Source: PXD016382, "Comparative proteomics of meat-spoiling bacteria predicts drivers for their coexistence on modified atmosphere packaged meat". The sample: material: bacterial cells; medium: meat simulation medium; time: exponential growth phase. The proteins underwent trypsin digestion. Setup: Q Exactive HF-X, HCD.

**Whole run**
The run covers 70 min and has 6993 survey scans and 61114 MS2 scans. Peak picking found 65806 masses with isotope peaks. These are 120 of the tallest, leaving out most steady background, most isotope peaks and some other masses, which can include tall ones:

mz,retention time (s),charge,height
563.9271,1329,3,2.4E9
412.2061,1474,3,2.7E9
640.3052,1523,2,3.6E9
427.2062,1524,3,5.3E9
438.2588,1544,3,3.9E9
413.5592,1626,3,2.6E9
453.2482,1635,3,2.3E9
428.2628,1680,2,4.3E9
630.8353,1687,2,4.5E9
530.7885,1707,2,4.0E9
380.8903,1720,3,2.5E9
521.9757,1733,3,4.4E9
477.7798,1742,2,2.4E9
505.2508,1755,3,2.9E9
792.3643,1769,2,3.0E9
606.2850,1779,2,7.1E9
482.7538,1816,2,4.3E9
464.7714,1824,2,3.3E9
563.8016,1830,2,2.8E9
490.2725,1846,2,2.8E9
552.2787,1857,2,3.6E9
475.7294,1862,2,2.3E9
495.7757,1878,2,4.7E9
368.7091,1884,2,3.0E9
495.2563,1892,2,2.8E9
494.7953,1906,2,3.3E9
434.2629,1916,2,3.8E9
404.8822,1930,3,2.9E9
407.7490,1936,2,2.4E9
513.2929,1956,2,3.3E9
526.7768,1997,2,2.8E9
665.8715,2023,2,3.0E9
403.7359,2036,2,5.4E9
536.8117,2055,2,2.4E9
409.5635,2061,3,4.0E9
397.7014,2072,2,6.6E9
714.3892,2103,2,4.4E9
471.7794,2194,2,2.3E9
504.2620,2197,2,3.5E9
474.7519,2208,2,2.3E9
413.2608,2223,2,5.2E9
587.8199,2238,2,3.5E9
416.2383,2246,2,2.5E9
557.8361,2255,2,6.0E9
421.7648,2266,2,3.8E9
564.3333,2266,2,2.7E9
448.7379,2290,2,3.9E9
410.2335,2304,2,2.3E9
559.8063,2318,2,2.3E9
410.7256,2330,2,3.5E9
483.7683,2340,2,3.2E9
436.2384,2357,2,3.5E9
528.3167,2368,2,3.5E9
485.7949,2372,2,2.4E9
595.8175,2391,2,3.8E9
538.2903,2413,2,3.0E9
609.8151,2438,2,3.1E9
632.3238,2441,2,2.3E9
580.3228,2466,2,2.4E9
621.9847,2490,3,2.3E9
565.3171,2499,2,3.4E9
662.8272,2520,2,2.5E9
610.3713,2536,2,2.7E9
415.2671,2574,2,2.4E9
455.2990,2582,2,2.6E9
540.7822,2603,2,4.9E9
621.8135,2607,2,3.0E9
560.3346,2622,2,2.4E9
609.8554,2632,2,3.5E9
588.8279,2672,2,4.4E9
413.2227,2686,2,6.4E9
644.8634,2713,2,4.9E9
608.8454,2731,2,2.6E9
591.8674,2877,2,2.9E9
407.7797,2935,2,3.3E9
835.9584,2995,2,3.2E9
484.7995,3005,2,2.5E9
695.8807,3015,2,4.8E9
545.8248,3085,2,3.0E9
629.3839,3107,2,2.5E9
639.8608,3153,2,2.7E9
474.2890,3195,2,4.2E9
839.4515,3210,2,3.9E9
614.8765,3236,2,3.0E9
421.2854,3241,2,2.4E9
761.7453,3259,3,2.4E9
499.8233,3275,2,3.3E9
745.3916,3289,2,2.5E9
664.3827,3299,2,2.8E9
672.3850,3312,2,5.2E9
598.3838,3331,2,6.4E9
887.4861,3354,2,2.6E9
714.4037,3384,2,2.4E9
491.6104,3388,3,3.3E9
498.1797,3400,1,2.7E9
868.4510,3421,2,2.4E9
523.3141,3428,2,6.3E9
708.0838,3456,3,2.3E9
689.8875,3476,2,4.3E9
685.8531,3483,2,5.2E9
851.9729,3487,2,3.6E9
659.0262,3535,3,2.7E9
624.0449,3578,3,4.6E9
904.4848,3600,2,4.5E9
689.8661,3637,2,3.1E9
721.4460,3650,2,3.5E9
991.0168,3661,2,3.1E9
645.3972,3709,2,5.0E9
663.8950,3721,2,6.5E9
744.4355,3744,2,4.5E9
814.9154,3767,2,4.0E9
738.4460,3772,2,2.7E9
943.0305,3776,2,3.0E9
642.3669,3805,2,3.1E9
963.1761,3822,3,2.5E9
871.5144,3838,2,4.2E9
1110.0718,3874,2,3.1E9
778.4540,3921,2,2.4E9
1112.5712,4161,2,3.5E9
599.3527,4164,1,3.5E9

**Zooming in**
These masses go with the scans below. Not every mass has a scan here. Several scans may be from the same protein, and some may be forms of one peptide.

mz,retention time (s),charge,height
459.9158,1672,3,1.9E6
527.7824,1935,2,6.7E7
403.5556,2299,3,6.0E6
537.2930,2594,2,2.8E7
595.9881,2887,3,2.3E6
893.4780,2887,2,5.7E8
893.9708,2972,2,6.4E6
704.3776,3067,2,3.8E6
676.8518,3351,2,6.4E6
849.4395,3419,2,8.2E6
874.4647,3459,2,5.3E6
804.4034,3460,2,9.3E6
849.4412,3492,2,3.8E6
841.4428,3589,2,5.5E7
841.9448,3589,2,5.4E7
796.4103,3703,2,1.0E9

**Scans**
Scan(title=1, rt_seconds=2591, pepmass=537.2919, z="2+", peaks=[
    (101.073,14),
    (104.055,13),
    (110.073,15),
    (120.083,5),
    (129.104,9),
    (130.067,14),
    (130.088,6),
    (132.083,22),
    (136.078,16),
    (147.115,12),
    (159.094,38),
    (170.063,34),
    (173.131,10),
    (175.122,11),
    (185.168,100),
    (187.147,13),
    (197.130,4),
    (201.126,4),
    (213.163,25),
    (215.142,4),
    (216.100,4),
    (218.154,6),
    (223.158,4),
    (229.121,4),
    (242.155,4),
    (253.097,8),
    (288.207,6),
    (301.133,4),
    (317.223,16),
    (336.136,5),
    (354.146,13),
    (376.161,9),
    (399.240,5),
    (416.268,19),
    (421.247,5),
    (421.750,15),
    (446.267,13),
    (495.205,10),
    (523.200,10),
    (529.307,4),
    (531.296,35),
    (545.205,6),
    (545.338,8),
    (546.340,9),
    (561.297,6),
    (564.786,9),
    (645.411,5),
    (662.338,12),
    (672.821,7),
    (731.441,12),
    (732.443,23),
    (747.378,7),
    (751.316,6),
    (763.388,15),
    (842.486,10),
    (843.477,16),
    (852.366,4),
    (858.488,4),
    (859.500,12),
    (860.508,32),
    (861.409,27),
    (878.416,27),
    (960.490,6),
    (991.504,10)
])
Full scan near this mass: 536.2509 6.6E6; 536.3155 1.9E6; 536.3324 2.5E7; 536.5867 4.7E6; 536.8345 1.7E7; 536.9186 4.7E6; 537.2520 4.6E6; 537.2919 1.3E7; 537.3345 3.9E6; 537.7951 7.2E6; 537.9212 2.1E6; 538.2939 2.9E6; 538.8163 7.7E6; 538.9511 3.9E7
Marked peaks: 147.115 y(1); 218.154 y(2); 317.223 y(3); 446.267 y(4); 561.297 y(5); 747.378 y(6); 960.490 y(8); 213.163 b(2); 129.104 y(1)-H2O; 130.088 y(1)-NH3; 201.126 y(2)-NH3; 185.168 a(2); 545.205 int(NWDE); 159.094 immonium W
Sequence: IVNWDEVAK, very strong, 99%

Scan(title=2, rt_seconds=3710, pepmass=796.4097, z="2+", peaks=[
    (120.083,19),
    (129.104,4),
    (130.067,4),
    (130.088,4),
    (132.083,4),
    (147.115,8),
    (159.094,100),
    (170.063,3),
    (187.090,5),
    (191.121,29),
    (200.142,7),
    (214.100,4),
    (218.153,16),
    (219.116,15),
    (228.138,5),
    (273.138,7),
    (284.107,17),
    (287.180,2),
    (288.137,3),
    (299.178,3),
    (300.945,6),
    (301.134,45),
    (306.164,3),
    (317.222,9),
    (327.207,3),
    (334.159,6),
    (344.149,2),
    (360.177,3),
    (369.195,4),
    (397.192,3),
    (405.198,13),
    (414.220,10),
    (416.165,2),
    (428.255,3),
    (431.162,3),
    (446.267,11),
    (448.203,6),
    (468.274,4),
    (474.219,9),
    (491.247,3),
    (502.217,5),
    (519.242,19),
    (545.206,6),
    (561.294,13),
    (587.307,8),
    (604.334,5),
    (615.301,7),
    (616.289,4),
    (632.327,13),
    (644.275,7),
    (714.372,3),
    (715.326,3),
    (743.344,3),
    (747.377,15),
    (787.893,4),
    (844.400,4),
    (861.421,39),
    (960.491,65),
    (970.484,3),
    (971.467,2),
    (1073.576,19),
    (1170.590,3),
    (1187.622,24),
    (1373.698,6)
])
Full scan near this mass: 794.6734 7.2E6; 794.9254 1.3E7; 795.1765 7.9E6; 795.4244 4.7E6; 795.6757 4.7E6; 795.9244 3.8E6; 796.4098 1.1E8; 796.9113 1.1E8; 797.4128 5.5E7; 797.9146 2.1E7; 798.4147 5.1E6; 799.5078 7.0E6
Against scan 1, the neutral mass is about 518.24 Da heavier. Recurring here: scan 1's y(1), y(2), y(3), y(4), y(5), y(6) and y(8).
Marked peaks: 147.115 y(1); 218.153 y(2); 317.222 y(3); 446.267 y(4); 561.294 y(5); 747.377 y(6); 861.421 y(7); 960.491 y(8); 1073.576 y(9); 1187.622 y(10); 1373.698 y(11); 219.116 b(2); 405.198 b(3); 519.242 b(4); 632.327 b(5); 129.104 y(1)-H2O; 130.088 y(1)-NH3; 200.142 y(2)-H2O; 428.255 y(4)-H2O; 844.400 y(7)-NH3; 1170.590 y(10)-NH3; 502.217 b(4)-NH3; 615.301 b(5)-NH3; 714.372 b(6)-NH3; 191.121 a(2); 491.247 a(4); 604.334 a(5); 787.893 precursor-NH3++; 228.138 int(NI); 273.138 int(WN-CO); 301.134 int(WN); 306.164 int(FW-CO); 327.207 int(NIV); 334.159 int(FW); 344.149 int(DEV); 414.220 int(WNI); 416.165 int(NWD); 431.162 int(WDE); 448.203 int(FWN); 545.206 int(NWDE); 120.083 immonium F; 159.094 immonium W
Sequence: AFWNIVNWDEVAK, very strong, 99%

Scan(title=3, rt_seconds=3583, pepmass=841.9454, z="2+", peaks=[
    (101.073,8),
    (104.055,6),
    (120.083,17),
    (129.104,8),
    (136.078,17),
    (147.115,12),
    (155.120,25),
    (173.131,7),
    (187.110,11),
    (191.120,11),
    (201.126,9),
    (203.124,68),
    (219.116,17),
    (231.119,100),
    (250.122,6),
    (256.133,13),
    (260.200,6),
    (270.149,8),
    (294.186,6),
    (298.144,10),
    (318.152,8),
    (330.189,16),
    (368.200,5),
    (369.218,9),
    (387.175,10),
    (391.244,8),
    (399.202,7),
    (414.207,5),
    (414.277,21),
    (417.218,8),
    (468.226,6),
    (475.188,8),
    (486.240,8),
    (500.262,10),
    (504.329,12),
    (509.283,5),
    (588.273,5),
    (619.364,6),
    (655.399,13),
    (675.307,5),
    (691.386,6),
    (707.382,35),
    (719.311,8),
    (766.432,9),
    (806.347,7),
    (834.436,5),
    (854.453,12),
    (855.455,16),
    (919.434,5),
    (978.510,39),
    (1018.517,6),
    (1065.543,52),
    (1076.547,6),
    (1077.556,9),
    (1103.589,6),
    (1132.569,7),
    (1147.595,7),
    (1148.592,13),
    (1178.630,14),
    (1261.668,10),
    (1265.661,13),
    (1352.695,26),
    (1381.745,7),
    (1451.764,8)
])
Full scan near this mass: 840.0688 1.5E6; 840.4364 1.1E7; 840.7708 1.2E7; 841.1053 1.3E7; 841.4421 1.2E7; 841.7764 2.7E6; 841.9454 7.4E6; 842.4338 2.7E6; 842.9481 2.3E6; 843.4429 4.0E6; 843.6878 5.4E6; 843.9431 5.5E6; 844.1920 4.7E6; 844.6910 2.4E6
Marked peaks: 147.115 y(1); 260.200 y(2); 391.244 y(3); 504.329 y(4); 766.432 y(6); 978.510 y(8); 1065.543 y(9); 1178.630 y(10); 1265.661 y(11); 1352.695 y(12); 1451.764 y(13); 231.119 b(2); 330.189 b(3); 417.218 b(4); 129.104 y(1)-H2O; 486.240 b(5)-H2O; 203.124 a(2); 173.131 int(SI-CO); 187.110 int(VS); 201.126 int(SI); 318.152 int(MVS); 475.188 int(PDFD); 588.273 int(PDFDL); 104.055 immonium M; 120.083 immonium F
Sequence: VMVSSISPDFDLMIK via the M+1 peak, very strong, 99%

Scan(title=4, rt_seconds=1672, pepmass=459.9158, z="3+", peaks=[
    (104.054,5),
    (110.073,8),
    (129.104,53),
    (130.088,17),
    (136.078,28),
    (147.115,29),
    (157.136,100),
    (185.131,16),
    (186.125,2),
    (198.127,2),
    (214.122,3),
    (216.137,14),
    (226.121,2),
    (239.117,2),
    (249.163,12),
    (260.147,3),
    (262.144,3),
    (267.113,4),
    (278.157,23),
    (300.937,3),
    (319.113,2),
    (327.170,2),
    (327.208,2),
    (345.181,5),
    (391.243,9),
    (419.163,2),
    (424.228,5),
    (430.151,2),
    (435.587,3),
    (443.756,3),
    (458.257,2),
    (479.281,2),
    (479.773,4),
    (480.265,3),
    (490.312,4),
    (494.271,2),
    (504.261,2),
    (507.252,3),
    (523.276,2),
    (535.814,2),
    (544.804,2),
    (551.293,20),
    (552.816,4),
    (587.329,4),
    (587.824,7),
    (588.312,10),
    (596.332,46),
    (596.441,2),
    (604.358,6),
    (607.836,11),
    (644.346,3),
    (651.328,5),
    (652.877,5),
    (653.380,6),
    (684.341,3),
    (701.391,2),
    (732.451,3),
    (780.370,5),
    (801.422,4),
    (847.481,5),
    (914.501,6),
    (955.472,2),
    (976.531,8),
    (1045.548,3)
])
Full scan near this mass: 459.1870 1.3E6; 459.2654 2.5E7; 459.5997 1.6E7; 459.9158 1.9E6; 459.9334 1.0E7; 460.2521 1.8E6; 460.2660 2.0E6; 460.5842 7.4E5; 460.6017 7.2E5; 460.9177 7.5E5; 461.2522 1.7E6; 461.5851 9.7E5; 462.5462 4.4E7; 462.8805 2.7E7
Marked peaks: 147.115 y(1); 262.144 y(2); 507.252 y(5); 494.271 y(9)++; 551.293 y(10)++; 607.836 y(11)++; 1045.548 b(9); 523.276 b(9)++; 129.104 y(1)-H2O; 130.088 y(1)-NH3; 249.163 a(2); 136.078 immonium Y
Sequence: YLNNRPISSADK, very strong, 99%
Probable co-eluting peptide: AISKEDKNVIMK/3 at m/z 459.27, with 185.131 b(2); 278.157 y(2); 391.243 y(3); 490.312 y(4); 604.358 y(5); 732.451 y(6); 847.481 y(7); 976.531 y(8)

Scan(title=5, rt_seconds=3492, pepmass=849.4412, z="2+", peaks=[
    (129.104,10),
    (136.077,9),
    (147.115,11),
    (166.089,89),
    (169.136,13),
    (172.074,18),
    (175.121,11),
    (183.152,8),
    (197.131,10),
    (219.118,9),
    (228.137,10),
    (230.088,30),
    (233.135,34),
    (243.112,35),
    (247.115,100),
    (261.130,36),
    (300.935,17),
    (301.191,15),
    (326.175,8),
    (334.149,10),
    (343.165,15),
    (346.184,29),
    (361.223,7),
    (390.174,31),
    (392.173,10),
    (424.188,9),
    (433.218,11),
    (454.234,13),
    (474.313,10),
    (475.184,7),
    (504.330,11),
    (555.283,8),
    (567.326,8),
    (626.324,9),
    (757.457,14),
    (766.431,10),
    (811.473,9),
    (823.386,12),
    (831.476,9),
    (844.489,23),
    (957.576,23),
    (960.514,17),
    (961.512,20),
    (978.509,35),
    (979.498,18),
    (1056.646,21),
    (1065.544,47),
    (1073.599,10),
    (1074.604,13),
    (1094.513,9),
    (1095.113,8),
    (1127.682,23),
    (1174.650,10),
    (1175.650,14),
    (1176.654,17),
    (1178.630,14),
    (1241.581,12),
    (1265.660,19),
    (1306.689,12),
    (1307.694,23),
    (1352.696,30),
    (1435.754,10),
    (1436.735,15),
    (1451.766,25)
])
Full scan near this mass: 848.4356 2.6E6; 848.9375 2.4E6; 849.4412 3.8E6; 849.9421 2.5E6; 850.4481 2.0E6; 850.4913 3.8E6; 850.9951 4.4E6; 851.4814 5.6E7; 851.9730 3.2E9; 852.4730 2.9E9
Marked peaks: 147.115 y(1); 504.330 y(4); 766.431 y(6); 978.509 y(8); 1065.544 y(9); 1178.630 y(10); 1265.660 y(11); 1352.696 y(12); 1451.766 y(13); 247.115 b(2); 346.184 b(3); 433.218 b(4); 129.104 y(1)-H2O; 219.118 a(2); 334.149 int(M(ox)VS)
Sequence: VM(ox)VSSISPDFDLMIK, very strong, 99%
Probable co-eluting peptide: M(ox)LEMTIEELDLSVR/2 at m/z 847.93, with 175.121 y(1); 261.130 b(2); 361.223 y(3); 390.174 b(3); 474.313 y(4); 960.514 y(8); 1073.599 y(9); 1174.650 y(10)

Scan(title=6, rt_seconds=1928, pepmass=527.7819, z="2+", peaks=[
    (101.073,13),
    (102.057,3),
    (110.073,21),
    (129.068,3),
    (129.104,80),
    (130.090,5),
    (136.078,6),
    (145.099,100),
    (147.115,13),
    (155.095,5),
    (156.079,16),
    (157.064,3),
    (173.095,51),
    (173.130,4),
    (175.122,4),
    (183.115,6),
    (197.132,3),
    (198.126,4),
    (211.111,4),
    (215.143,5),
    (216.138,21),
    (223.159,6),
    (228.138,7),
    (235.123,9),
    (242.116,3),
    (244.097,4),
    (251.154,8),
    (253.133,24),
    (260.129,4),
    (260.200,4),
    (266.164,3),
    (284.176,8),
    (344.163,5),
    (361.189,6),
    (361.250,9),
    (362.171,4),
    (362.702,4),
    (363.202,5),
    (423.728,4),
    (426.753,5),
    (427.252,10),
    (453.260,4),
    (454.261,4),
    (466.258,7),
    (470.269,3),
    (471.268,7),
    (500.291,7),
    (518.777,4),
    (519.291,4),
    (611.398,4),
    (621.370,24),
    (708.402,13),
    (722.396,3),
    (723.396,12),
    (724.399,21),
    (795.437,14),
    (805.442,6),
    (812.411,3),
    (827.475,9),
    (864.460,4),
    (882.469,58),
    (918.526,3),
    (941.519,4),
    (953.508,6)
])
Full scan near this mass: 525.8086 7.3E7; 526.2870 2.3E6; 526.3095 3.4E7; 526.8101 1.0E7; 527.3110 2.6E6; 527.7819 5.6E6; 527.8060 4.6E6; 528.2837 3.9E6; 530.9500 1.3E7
Marked peaks: 147.115 y(1); 260.200 y(2); 361.250 y(3); 621.370 y(5); 708.402 y(6); 795.437 y(7); 882.469 y(8); 953.508 y(9); 173.095 b(2); 260.129 b(3); 129.104 y(1)-H2O; 130.090 y(1)-NH3; 864.460 y(8)-H2O; 242.116 b(3)-H2O; 145.099 a(2); 518.777 precursor-H2O++; 197.132 int(TL-H2O); 215.143 int(TL); 136.078 immonium Y
Sequence: TASSSPYTLK, very strong, 99%

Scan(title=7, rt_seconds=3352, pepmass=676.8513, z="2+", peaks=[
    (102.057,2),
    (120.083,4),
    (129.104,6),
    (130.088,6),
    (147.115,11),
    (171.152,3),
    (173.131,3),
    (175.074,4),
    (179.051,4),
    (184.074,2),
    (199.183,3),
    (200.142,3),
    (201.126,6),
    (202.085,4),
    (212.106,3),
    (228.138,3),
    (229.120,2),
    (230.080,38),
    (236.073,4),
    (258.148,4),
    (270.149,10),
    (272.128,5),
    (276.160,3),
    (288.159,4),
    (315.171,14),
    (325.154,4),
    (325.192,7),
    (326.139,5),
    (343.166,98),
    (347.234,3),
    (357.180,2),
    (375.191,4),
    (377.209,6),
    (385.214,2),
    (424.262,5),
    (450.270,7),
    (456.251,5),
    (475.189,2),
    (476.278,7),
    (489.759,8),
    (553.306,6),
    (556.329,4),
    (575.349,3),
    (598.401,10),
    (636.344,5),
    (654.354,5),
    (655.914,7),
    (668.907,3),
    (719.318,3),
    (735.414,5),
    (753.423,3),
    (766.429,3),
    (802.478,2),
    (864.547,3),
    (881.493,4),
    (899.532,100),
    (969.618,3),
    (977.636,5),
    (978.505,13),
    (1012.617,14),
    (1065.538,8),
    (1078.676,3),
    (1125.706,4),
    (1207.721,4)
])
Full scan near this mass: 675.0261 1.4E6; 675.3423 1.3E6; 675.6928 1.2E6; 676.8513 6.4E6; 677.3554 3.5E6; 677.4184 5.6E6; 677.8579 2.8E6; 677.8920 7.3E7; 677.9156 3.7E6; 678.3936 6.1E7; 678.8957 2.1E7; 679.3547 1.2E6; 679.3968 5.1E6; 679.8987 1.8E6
Compared with scan 5, the neutral mass is about 345.18 Da lighter. Shared peaks include that scan's y(1), y(6), y(8) and y(9).
Marked peaks: 147.115 y(1); 766.429 y(6); 978.505 y(8); 489.759 y(8)++; 1065.538 y(9); 175.074 b(2); 288.159 b(3); 375.191 b(4); 129.104 y(1)-H2O; 130.088 y(1)-NH3; 270.149 b(3)-H2O; 357.180 b(4)-H2O; 120.083 immonium F
Sequence: SSISPDFDLMIK, moderate, 75% or none of these, very weak, 25%

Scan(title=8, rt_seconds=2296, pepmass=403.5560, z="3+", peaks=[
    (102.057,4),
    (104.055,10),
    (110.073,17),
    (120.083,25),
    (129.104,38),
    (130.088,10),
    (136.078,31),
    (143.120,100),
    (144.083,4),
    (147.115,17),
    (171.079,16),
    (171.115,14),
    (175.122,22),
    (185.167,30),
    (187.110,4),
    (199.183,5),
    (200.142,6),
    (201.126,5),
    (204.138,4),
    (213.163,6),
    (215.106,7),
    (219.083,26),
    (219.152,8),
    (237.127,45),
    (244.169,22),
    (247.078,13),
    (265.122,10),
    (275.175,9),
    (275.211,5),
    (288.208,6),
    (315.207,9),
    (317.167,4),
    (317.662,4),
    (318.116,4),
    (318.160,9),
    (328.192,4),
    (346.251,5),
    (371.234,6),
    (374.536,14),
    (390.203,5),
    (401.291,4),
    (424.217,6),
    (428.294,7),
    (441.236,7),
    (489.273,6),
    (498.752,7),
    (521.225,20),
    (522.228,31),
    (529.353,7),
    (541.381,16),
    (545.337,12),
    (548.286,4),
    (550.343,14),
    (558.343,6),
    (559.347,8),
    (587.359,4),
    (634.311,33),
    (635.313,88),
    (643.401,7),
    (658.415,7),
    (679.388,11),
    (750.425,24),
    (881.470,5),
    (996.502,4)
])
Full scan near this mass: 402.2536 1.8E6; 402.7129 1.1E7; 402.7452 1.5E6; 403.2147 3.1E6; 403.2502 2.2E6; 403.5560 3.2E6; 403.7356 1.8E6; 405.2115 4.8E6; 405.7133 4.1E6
Marked peaks: 147.115 y(1); 550.343 y(5); 750.425 y(7); 996.502 y(9); 498.752 y(9)++; 548.286 y(10)++; 213.163 b(2); 129.104 y(1)-H2O; 130.088 y(1)-NH3; 200.142 y(2)-H2O; 201.126 y(2)-NH3; 185.167 a(2); 102.057 immonium E; 104.055 immonium M; 120.083 immonium F
Sequence: IVMDEAKGFAK, moderate, 75% or IVDMEAKGFAK, very weak, 25%
The peaks leave doubt about the order of one residue pair.

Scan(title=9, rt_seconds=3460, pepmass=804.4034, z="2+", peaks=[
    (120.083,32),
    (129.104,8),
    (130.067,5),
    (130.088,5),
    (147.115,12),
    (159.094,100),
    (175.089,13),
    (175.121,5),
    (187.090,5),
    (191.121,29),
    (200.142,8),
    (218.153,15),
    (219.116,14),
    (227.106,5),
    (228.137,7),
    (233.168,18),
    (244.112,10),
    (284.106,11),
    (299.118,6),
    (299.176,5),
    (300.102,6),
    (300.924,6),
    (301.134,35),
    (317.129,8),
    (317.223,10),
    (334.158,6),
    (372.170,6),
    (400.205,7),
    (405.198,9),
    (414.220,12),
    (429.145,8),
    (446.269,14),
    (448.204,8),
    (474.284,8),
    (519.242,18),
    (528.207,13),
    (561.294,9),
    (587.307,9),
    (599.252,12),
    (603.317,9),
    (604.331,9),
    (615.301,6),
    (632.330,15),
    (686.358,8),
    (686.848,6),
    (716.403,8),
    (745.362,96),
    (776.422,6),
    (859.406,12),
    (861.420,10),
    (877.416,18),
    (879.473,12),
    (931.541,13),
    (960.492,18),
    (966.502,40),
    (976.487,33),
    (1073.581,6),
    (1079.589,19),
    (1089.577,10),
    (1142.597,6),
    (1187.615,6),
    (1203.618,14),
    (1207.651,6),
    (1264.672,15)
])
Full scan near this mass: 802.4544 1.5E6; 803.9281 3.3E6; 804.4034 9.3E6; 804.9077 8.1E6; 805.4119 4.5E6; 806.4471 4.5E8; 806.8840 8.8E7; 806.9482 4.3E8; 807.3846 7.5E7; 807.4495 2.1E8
Compared with scan 2, this peptide measures about 15.99 Da heavier. Recurring here: scan 2's b(3), b(4), b(5), y(1), y(2), y(3), y(4) and y(5). Moved by the same mass: scan 2's y(7) to 877.416, y(8) to 976.487, y(9) to 1089.577, y(10) to 1203.618.
Marked peaks: 147.115 y(1); 218.153 y(2); 317.223 y(3); 446.269 y(4); 561.294 y(5); 877.416 y(7); 976.487 y(8); 1089.577 y(9); 1203.618 y(10); 219.116 b(2); 405.198 b(3); 519.242 b(4); 632.330 b(5); 129.104 y(1)-H2O; 130.088 y(1)-NH3; 200.142 y(2)-H2O; 745.362 y(6)-H2O; 859.406 y(7)-H2O; 615.301 b(5)-NH3; 191.121 a(2); 604.331 a(5); 228.137 int(NI); 301.134 int(WN); 317.129 int(NW(ox)); 334.158 int(FW); 414.220 int(WNI); 448.204 int(FWN); 120.083 immonium F; 159.094 immonium W
Sequence: AFWNIVNW(ox)DEVAK, moderate, 75% or none of these, very weak, 25%

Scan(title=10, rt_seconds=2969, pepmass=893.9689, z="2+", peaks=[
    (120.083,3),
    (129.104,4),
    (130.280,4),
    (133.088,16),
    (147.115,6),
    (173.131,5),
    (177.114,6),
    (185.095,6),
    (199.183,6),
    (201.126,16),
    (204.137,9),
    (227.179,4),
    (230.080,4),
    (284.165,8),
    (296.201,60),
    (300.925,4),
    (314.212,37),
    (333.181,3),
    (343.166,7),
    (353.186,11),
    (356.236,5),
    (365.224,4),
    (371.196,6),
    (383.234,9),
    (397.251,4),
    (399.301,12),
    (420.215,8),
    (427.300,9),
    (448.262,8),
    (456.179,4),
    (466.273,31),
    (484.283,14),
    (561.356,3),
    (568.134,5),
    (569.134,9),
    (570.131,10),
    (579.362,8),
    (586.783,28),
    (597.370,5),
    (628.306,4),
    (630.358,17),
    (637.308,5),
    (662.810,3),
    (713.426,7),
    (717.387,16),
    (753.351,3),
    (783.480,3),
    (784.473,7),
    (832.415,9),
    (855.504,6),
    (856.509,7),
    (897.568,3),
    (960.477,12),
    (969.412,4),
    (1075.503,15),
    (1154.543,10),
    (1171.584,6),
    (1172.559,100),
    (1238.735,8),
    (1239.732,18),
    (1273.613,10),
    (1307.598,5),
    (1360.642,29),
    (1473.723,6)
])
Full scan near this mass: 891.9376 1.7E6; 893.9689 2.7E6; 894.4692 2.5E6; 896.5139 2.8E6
Marked peaks: 147.115 y(1); 204.137 y(2); 333.181 y(3); 420.215 y(4); 630.358 y(6); 717.387 y(7); 832.415 y(8); 960.477 y(9); 1075.503 y(10); 1172.559 y(11); 586.783 y(11)++; 1273.613 y(12); 637.308 y(12)++; 1360.642 y(13); 1473.723 y(14); 201.126 b(2); 314.212 b(3); 427.300 b(4); 129.104 y(1)-H2O; 1154.543 y(11)-H2O; 628.306 y(12)-H2O++; 296.201 b(3)-H2O; 597.370 b(6)-H2O; 173.131 a(2); 399.301 a(4); 185.095 int(SP); 199.183 int(II-CO); 227.179 int(II); 456.179 int(PN(deam)QD)
Sequence: LSIISTPN(deam)QDSPLSEGK, very strong, 99%

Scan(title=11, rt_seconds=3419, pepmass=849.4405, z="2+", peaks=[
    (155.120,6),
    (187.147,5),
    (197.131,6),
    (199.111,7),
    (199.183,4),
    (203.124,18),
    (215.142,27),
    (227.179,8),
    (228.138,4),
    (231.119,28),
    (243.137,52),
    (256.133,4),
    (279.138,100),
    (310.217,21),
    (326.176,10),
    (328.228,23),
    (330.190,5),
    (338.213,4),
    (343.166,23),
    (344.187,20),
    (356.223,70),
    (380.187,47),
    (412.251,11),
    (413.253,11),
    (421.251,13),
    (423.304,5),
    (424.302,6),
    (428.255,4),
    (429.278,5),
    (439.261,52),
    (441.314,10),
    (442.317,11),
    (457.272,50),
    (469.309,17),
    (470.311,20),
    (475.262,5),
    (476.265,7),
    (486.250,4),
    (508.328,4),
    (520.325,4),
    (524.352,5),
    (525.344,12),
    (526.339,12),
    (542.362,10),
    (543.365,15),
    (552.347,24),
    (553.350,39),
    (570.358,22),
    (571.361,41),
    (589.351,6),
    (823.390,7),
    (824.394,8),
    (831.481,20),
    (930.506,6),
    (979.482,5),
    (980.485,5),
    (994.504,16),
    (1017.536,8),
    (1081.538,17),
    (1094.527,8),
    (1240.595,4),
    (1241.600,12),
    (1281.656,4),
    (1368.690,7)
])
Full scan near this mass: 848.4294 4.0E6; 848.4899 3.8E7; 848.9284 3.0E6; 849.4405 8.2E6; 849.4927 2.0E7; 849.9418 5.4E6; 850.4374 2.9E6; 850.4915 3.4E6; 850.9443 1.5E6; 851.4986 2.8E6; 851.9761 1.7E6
Marked peaks: 520.325 y(4); 994.504 y(8); 1081.538 y(9); 1281.656 y(11); 1368.690 y(12); 231.119 b(2); 330.190 b(3); 930.506 y(8)-CH4SO; 1017.536 y(9)-CH4SO; 203.124 a(2)
Sequence: VMVSSISPDFDLM(ox)IK, strong, 90%
Probable co-eluting peptide: INDIFNGVGMTEMVR/2 at m/z 848.43, with 228.138 b(2); 343.166 b(3); 823.390 y(7); 979.482 y(9); 1240.595 y(11)

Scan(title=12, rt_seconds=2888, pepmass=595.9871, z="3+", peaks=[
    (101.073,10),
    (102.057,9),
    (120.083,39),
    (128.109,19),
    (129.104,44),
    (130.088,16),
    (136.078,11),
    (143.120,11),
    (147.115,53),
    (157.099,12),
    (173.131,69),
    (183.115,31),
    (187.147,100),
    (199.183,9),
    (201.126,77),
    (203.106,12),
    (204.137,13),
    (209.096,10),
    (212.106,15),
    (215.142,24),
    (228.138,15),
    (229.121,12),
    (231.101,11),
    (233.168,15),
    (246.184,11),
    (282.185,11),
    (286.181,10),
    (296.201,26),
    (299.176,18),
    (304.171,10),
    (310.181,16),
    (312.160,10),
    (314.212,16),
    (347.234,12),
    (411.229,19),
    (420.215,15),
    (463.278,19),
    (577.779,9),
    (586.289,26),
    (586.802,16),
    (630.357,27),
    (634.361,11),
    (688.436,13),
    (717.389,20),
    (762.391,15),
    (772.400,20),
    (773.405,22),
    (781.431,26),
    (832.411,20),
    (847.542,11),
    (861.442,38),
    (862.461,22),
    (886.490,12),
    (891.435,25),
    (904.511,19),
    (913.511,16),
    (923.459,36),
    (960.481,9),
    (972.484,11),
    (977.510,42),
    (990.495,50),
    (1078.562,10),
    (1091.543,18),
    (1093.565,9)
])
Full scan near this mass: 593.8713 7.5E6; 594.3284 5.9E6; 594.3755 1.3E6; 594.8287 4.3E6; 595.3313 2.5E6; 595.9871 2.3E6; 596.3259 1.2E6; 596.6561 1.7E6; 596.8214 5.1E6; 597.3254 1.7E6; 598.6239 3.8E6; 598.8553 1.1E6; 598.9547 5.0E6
Against scan 10, this peptide measures about 0.98 Da lighter. Shared peaks include scan 10's b(3), y(1), y(2), y(4), y(6), y(7), y(8) and y(9). Moved by the same mass, divided by the ion's charge: that scan's y(11)++ to 586.289.
Marked peaks: 147.115 y(1); 204.137 y(2); 420.215 y(4); 630.357 y(6); 717.389 y(7); 832.411 y(8); 960.481 y(9); 586.289 y(11)++; 201.126 b(2); 314.212 b(3); 129.104 y(1)-H2O; 130.088 y(1)-NH3; 577.779 y(11)-NH3++; 183.115 b(2)-H2O; 296.201 b(3)-H2O; 173.131 a(2); 101.073 immonium Q; 102.057 immonium E
Sequence: LSIISTPNQDSPLSEGK, very strong, 99%

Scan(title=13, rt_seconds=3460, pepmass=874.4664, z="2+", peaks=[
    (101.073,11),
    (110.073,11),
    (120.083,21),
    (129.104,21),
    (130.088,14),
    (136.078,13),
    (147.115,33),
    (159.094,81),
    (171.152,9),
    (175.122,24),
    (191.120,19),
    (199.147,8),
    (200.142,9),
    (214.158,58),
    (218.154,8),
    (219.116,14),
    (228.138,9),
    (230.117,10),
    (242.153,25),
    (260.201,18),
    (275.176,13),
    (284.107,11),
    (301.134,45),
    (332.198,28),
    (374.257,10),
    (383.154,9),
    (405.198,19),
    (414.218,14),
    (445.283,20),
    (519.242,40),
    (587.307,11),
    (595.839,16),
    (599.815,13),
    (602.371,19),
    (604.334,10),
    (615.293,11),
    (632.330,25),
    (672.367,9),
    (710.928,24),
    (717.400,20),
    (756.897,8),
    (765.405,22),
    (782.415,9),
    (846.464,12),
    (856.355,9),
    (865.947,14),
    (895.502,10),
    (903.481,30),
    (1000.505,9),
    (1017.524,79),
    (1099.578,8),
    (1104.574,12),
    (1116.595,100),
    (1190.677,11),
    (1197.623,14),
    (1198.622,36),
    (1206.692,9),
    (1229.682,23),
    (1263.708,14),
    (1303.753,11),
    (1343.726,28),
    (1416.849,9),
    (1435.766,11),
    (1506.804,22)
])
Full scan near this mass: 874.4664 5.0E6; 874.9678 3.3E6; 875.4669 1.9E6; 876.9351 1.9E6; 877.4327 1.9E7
Relative to scan 2, the neutral mass is about 156.11 Da heavier. Recurring here: that scan's b(2), b(3), b(4) and b(5). Moved by the same mass: that scan's y(2) to 374.257 (y(3) here), y(4) to 602.371 (y(5) here), y(5) to 717.400 (y(6) here), y(6) to 903.481 (y(7) here), y(7) to 1017.524 (y(8) here).
Marked peaks: 175.122 y(1); 374.257 y(3); 602.371 y(5); 717.400 y(6); 903.481 y(7); 1017.524 y(8); 1116.595 y(9); 1229.682 y(10); 1343.726 y(11); 672.367 y(11)++; 765.405 y(12)++; 219.116 b(2); 405.198 b(3); 519.242 b(4); 632.330 b(5); 1000.505 y(8)-NH3; 1099.578 y(9)-NH3; 756.897 y(12)-NH3++; 191.120 a(2); 604.334 a(5); 865.947 precursor-NH3++; 200.142 int(AK); 228.138 int(NI); 301.134 int(WN); 414.218 int(WNI); 120.083 immonium F; 159.094 immonium W
Sequence: AFWNIVNWDEVAKR, very strong, 99%

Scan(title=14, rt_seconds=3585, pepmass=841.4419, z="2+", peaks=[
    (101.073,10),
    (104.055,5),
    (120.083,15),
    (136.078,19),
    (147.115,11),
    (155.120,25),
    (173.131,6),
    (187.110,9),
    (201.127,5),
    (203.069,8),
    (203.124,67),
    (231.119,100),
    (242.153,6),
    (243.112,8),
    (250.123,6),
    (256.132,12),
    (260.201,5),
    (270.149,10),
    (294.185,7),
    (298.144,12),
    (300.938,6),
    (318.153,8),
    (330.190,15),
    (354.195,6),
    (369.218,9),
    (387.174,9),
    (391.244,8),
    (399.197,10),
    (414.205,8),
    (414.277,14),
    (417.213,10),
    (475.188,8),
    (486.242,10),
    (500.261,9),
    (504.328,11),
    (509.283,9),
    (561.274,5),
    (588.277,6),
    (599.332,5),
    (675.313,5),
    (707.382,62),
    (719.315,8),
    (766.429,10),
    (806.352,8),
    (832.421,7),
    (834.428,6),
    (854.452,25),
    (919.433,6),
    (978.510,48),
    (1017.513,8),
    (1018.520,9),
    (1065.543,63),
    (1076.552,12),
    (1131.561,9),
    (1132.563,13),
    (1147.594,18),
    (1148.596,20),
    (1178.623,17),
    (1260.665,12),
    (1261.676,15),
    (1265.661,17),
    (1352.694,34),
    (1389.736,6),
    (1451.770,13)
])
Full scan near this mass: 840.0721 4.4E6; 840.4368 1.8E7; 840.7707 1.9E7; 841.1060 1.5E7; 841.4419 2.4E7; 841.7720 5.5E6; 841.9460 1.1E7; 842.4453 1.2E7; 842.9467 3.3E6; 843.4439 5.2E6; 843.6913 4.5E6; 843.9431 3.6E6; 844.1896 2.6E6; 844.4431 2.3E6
Relative to scan 11, the neutral mass is about 16.00 Da lighter. Recurring here: scan 11's b(2) and b(3). Shifted by that mass: that scan's y(4) to 504.328, y(8) to 978.510, y(9) to 1065.543, y(11) to 1265.661, y(12) to 1352.694.
Marked peaks: 147.115 y(1); 260.201 y(2); 391.244 y(3); 504.328 y(4); 766.429 y(6); 978.510 y(8); 1065.543 y(9); 1178.623 y(10); 1265.661 y(11); 1352.694 y(12); 1451.770 y(13); 231.119 b(2); 330.190 b(3); 486.242 b(5)-H2O; 599.332 b(6)-H2O; 203.124 a(2); 173.131 int(SI-CO); 187.110 int(VS); 201.127 int(SI); 318.153 int(MVS); 475.188 int(PDFD); 588.277 int(PDFDL); 719.315 int(PDFDLM); 104.055 immonium M; 120.083 immonium F
Sequence: VMVSSISPDFDLMIK, very strong, 99%

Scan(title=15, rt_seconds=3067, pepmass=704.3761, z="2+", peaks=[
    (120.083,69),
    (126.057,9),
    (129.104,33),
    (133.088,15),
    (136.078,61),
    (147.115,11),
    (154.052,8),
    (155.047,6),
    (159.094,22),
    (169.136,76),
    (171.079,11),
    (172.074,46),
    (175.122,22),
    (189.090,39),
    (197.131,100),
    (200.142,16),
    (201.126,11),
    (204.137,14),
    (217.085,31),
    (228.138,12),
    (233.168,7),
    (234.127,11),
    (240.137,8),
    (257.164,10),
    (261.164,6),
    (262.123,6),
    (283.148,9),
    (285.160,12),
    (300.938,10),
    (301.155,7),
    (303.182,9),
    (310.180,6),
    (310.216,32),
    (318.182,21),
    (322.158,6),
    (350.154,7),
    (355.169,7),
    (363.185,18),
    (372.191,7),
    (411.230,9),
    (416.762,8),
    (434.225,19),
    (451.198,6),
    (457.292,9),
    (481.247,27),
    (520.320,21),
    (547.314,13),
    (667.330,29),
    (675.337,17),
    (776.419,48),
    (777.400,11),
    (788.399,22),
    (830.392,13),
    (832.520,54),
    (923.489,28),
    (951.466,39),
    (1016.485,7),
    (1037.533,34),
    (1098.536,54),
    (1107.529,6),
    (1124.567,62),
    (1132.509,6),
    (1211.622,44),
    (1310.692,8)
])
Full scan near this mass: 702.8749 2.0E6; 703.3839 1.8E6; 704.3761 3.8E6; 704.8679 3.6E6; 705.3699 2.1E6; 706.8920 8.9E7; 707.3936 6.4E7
Marked peaks: none
Sequence: none found

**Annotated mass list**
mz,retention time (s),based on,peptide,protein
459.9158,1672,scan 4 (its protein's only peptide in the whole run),YLNNRPISSADK,Undecaprenyl-phosphate alpha-N-acetylglucosaminyl 1-phosphate transferase (A0A2R7ZXQ9) (rests on one peptide)
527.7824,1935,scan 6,TASSSPYTLK,cydB
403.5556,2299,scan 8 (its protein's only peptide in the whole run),IVMDEAKGFAK (uncertain),"Putative pyruvate oxidase, thiamin-dependent, FAD-binding (A0A2X0Q197), if the peptide is right (rests on one peptide)"
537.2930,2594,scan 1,IVNWDEVAK,Superoxide dismutase (A0A2R8A1D1)
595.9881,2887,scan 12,LSIISTPNQDSPLSEGK,Superoxide dismutase (A0A2R8A1D1)
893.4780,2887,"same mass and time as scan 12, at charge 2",LSIISTPNQDSPLSEGK,Superoxide dismutase (A0A2R8A1D1)
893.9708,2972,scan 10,LSIISTPN(deam)QDSPLSEGK,Superoxide dismutase (A0A2R8A1D1)
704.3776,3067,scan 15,unlabelled,-
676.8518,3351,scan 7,SSISPDFDLMIK (uncertain),"cydB, if the peptide is right"
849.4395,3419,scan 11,VMVSSISPDFDLM(ox)IK,cydB
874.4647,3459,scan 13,AFWNIVNWDEVAKR,Superoxide dismutase (A0A2R8A1D1)
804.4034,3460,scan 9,AFWNIVNW(ox)DEVAK (uncertain),"Superoxide dismutase (A0A2R8A1D1), if the peptide is right"
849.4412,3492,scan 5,VM(ox)VSSISPDFDLMIK,cydB
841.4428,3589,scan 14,VMVSSISPDFDLMIK,cydB
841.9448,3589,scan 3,VMVSSISPDFDLMIK via the M+1 peak,cydB
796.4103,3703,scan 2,AFWNIVNWDEVAK,Superoxide dismutase (A0A2R8A1D1)

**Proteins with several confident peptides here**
- Scans 1, 2, 10, 12 and 13: 4 peptides of Superoxide dismutase (CKN69_12315, A0A2R8A1D1). These scans cover residues 141-157 and 184-197 of its 202 residues. Scan 9 may belong here too.
- Scans 3, 5, 6, 11 and 14: 2 peptides of Cytochrome d ubiquinol oxidase subunit II (cydB, A0A2R7ZYD6). These scans cover residues 281-305 of its 341 residues. Scan 7 may belong here too.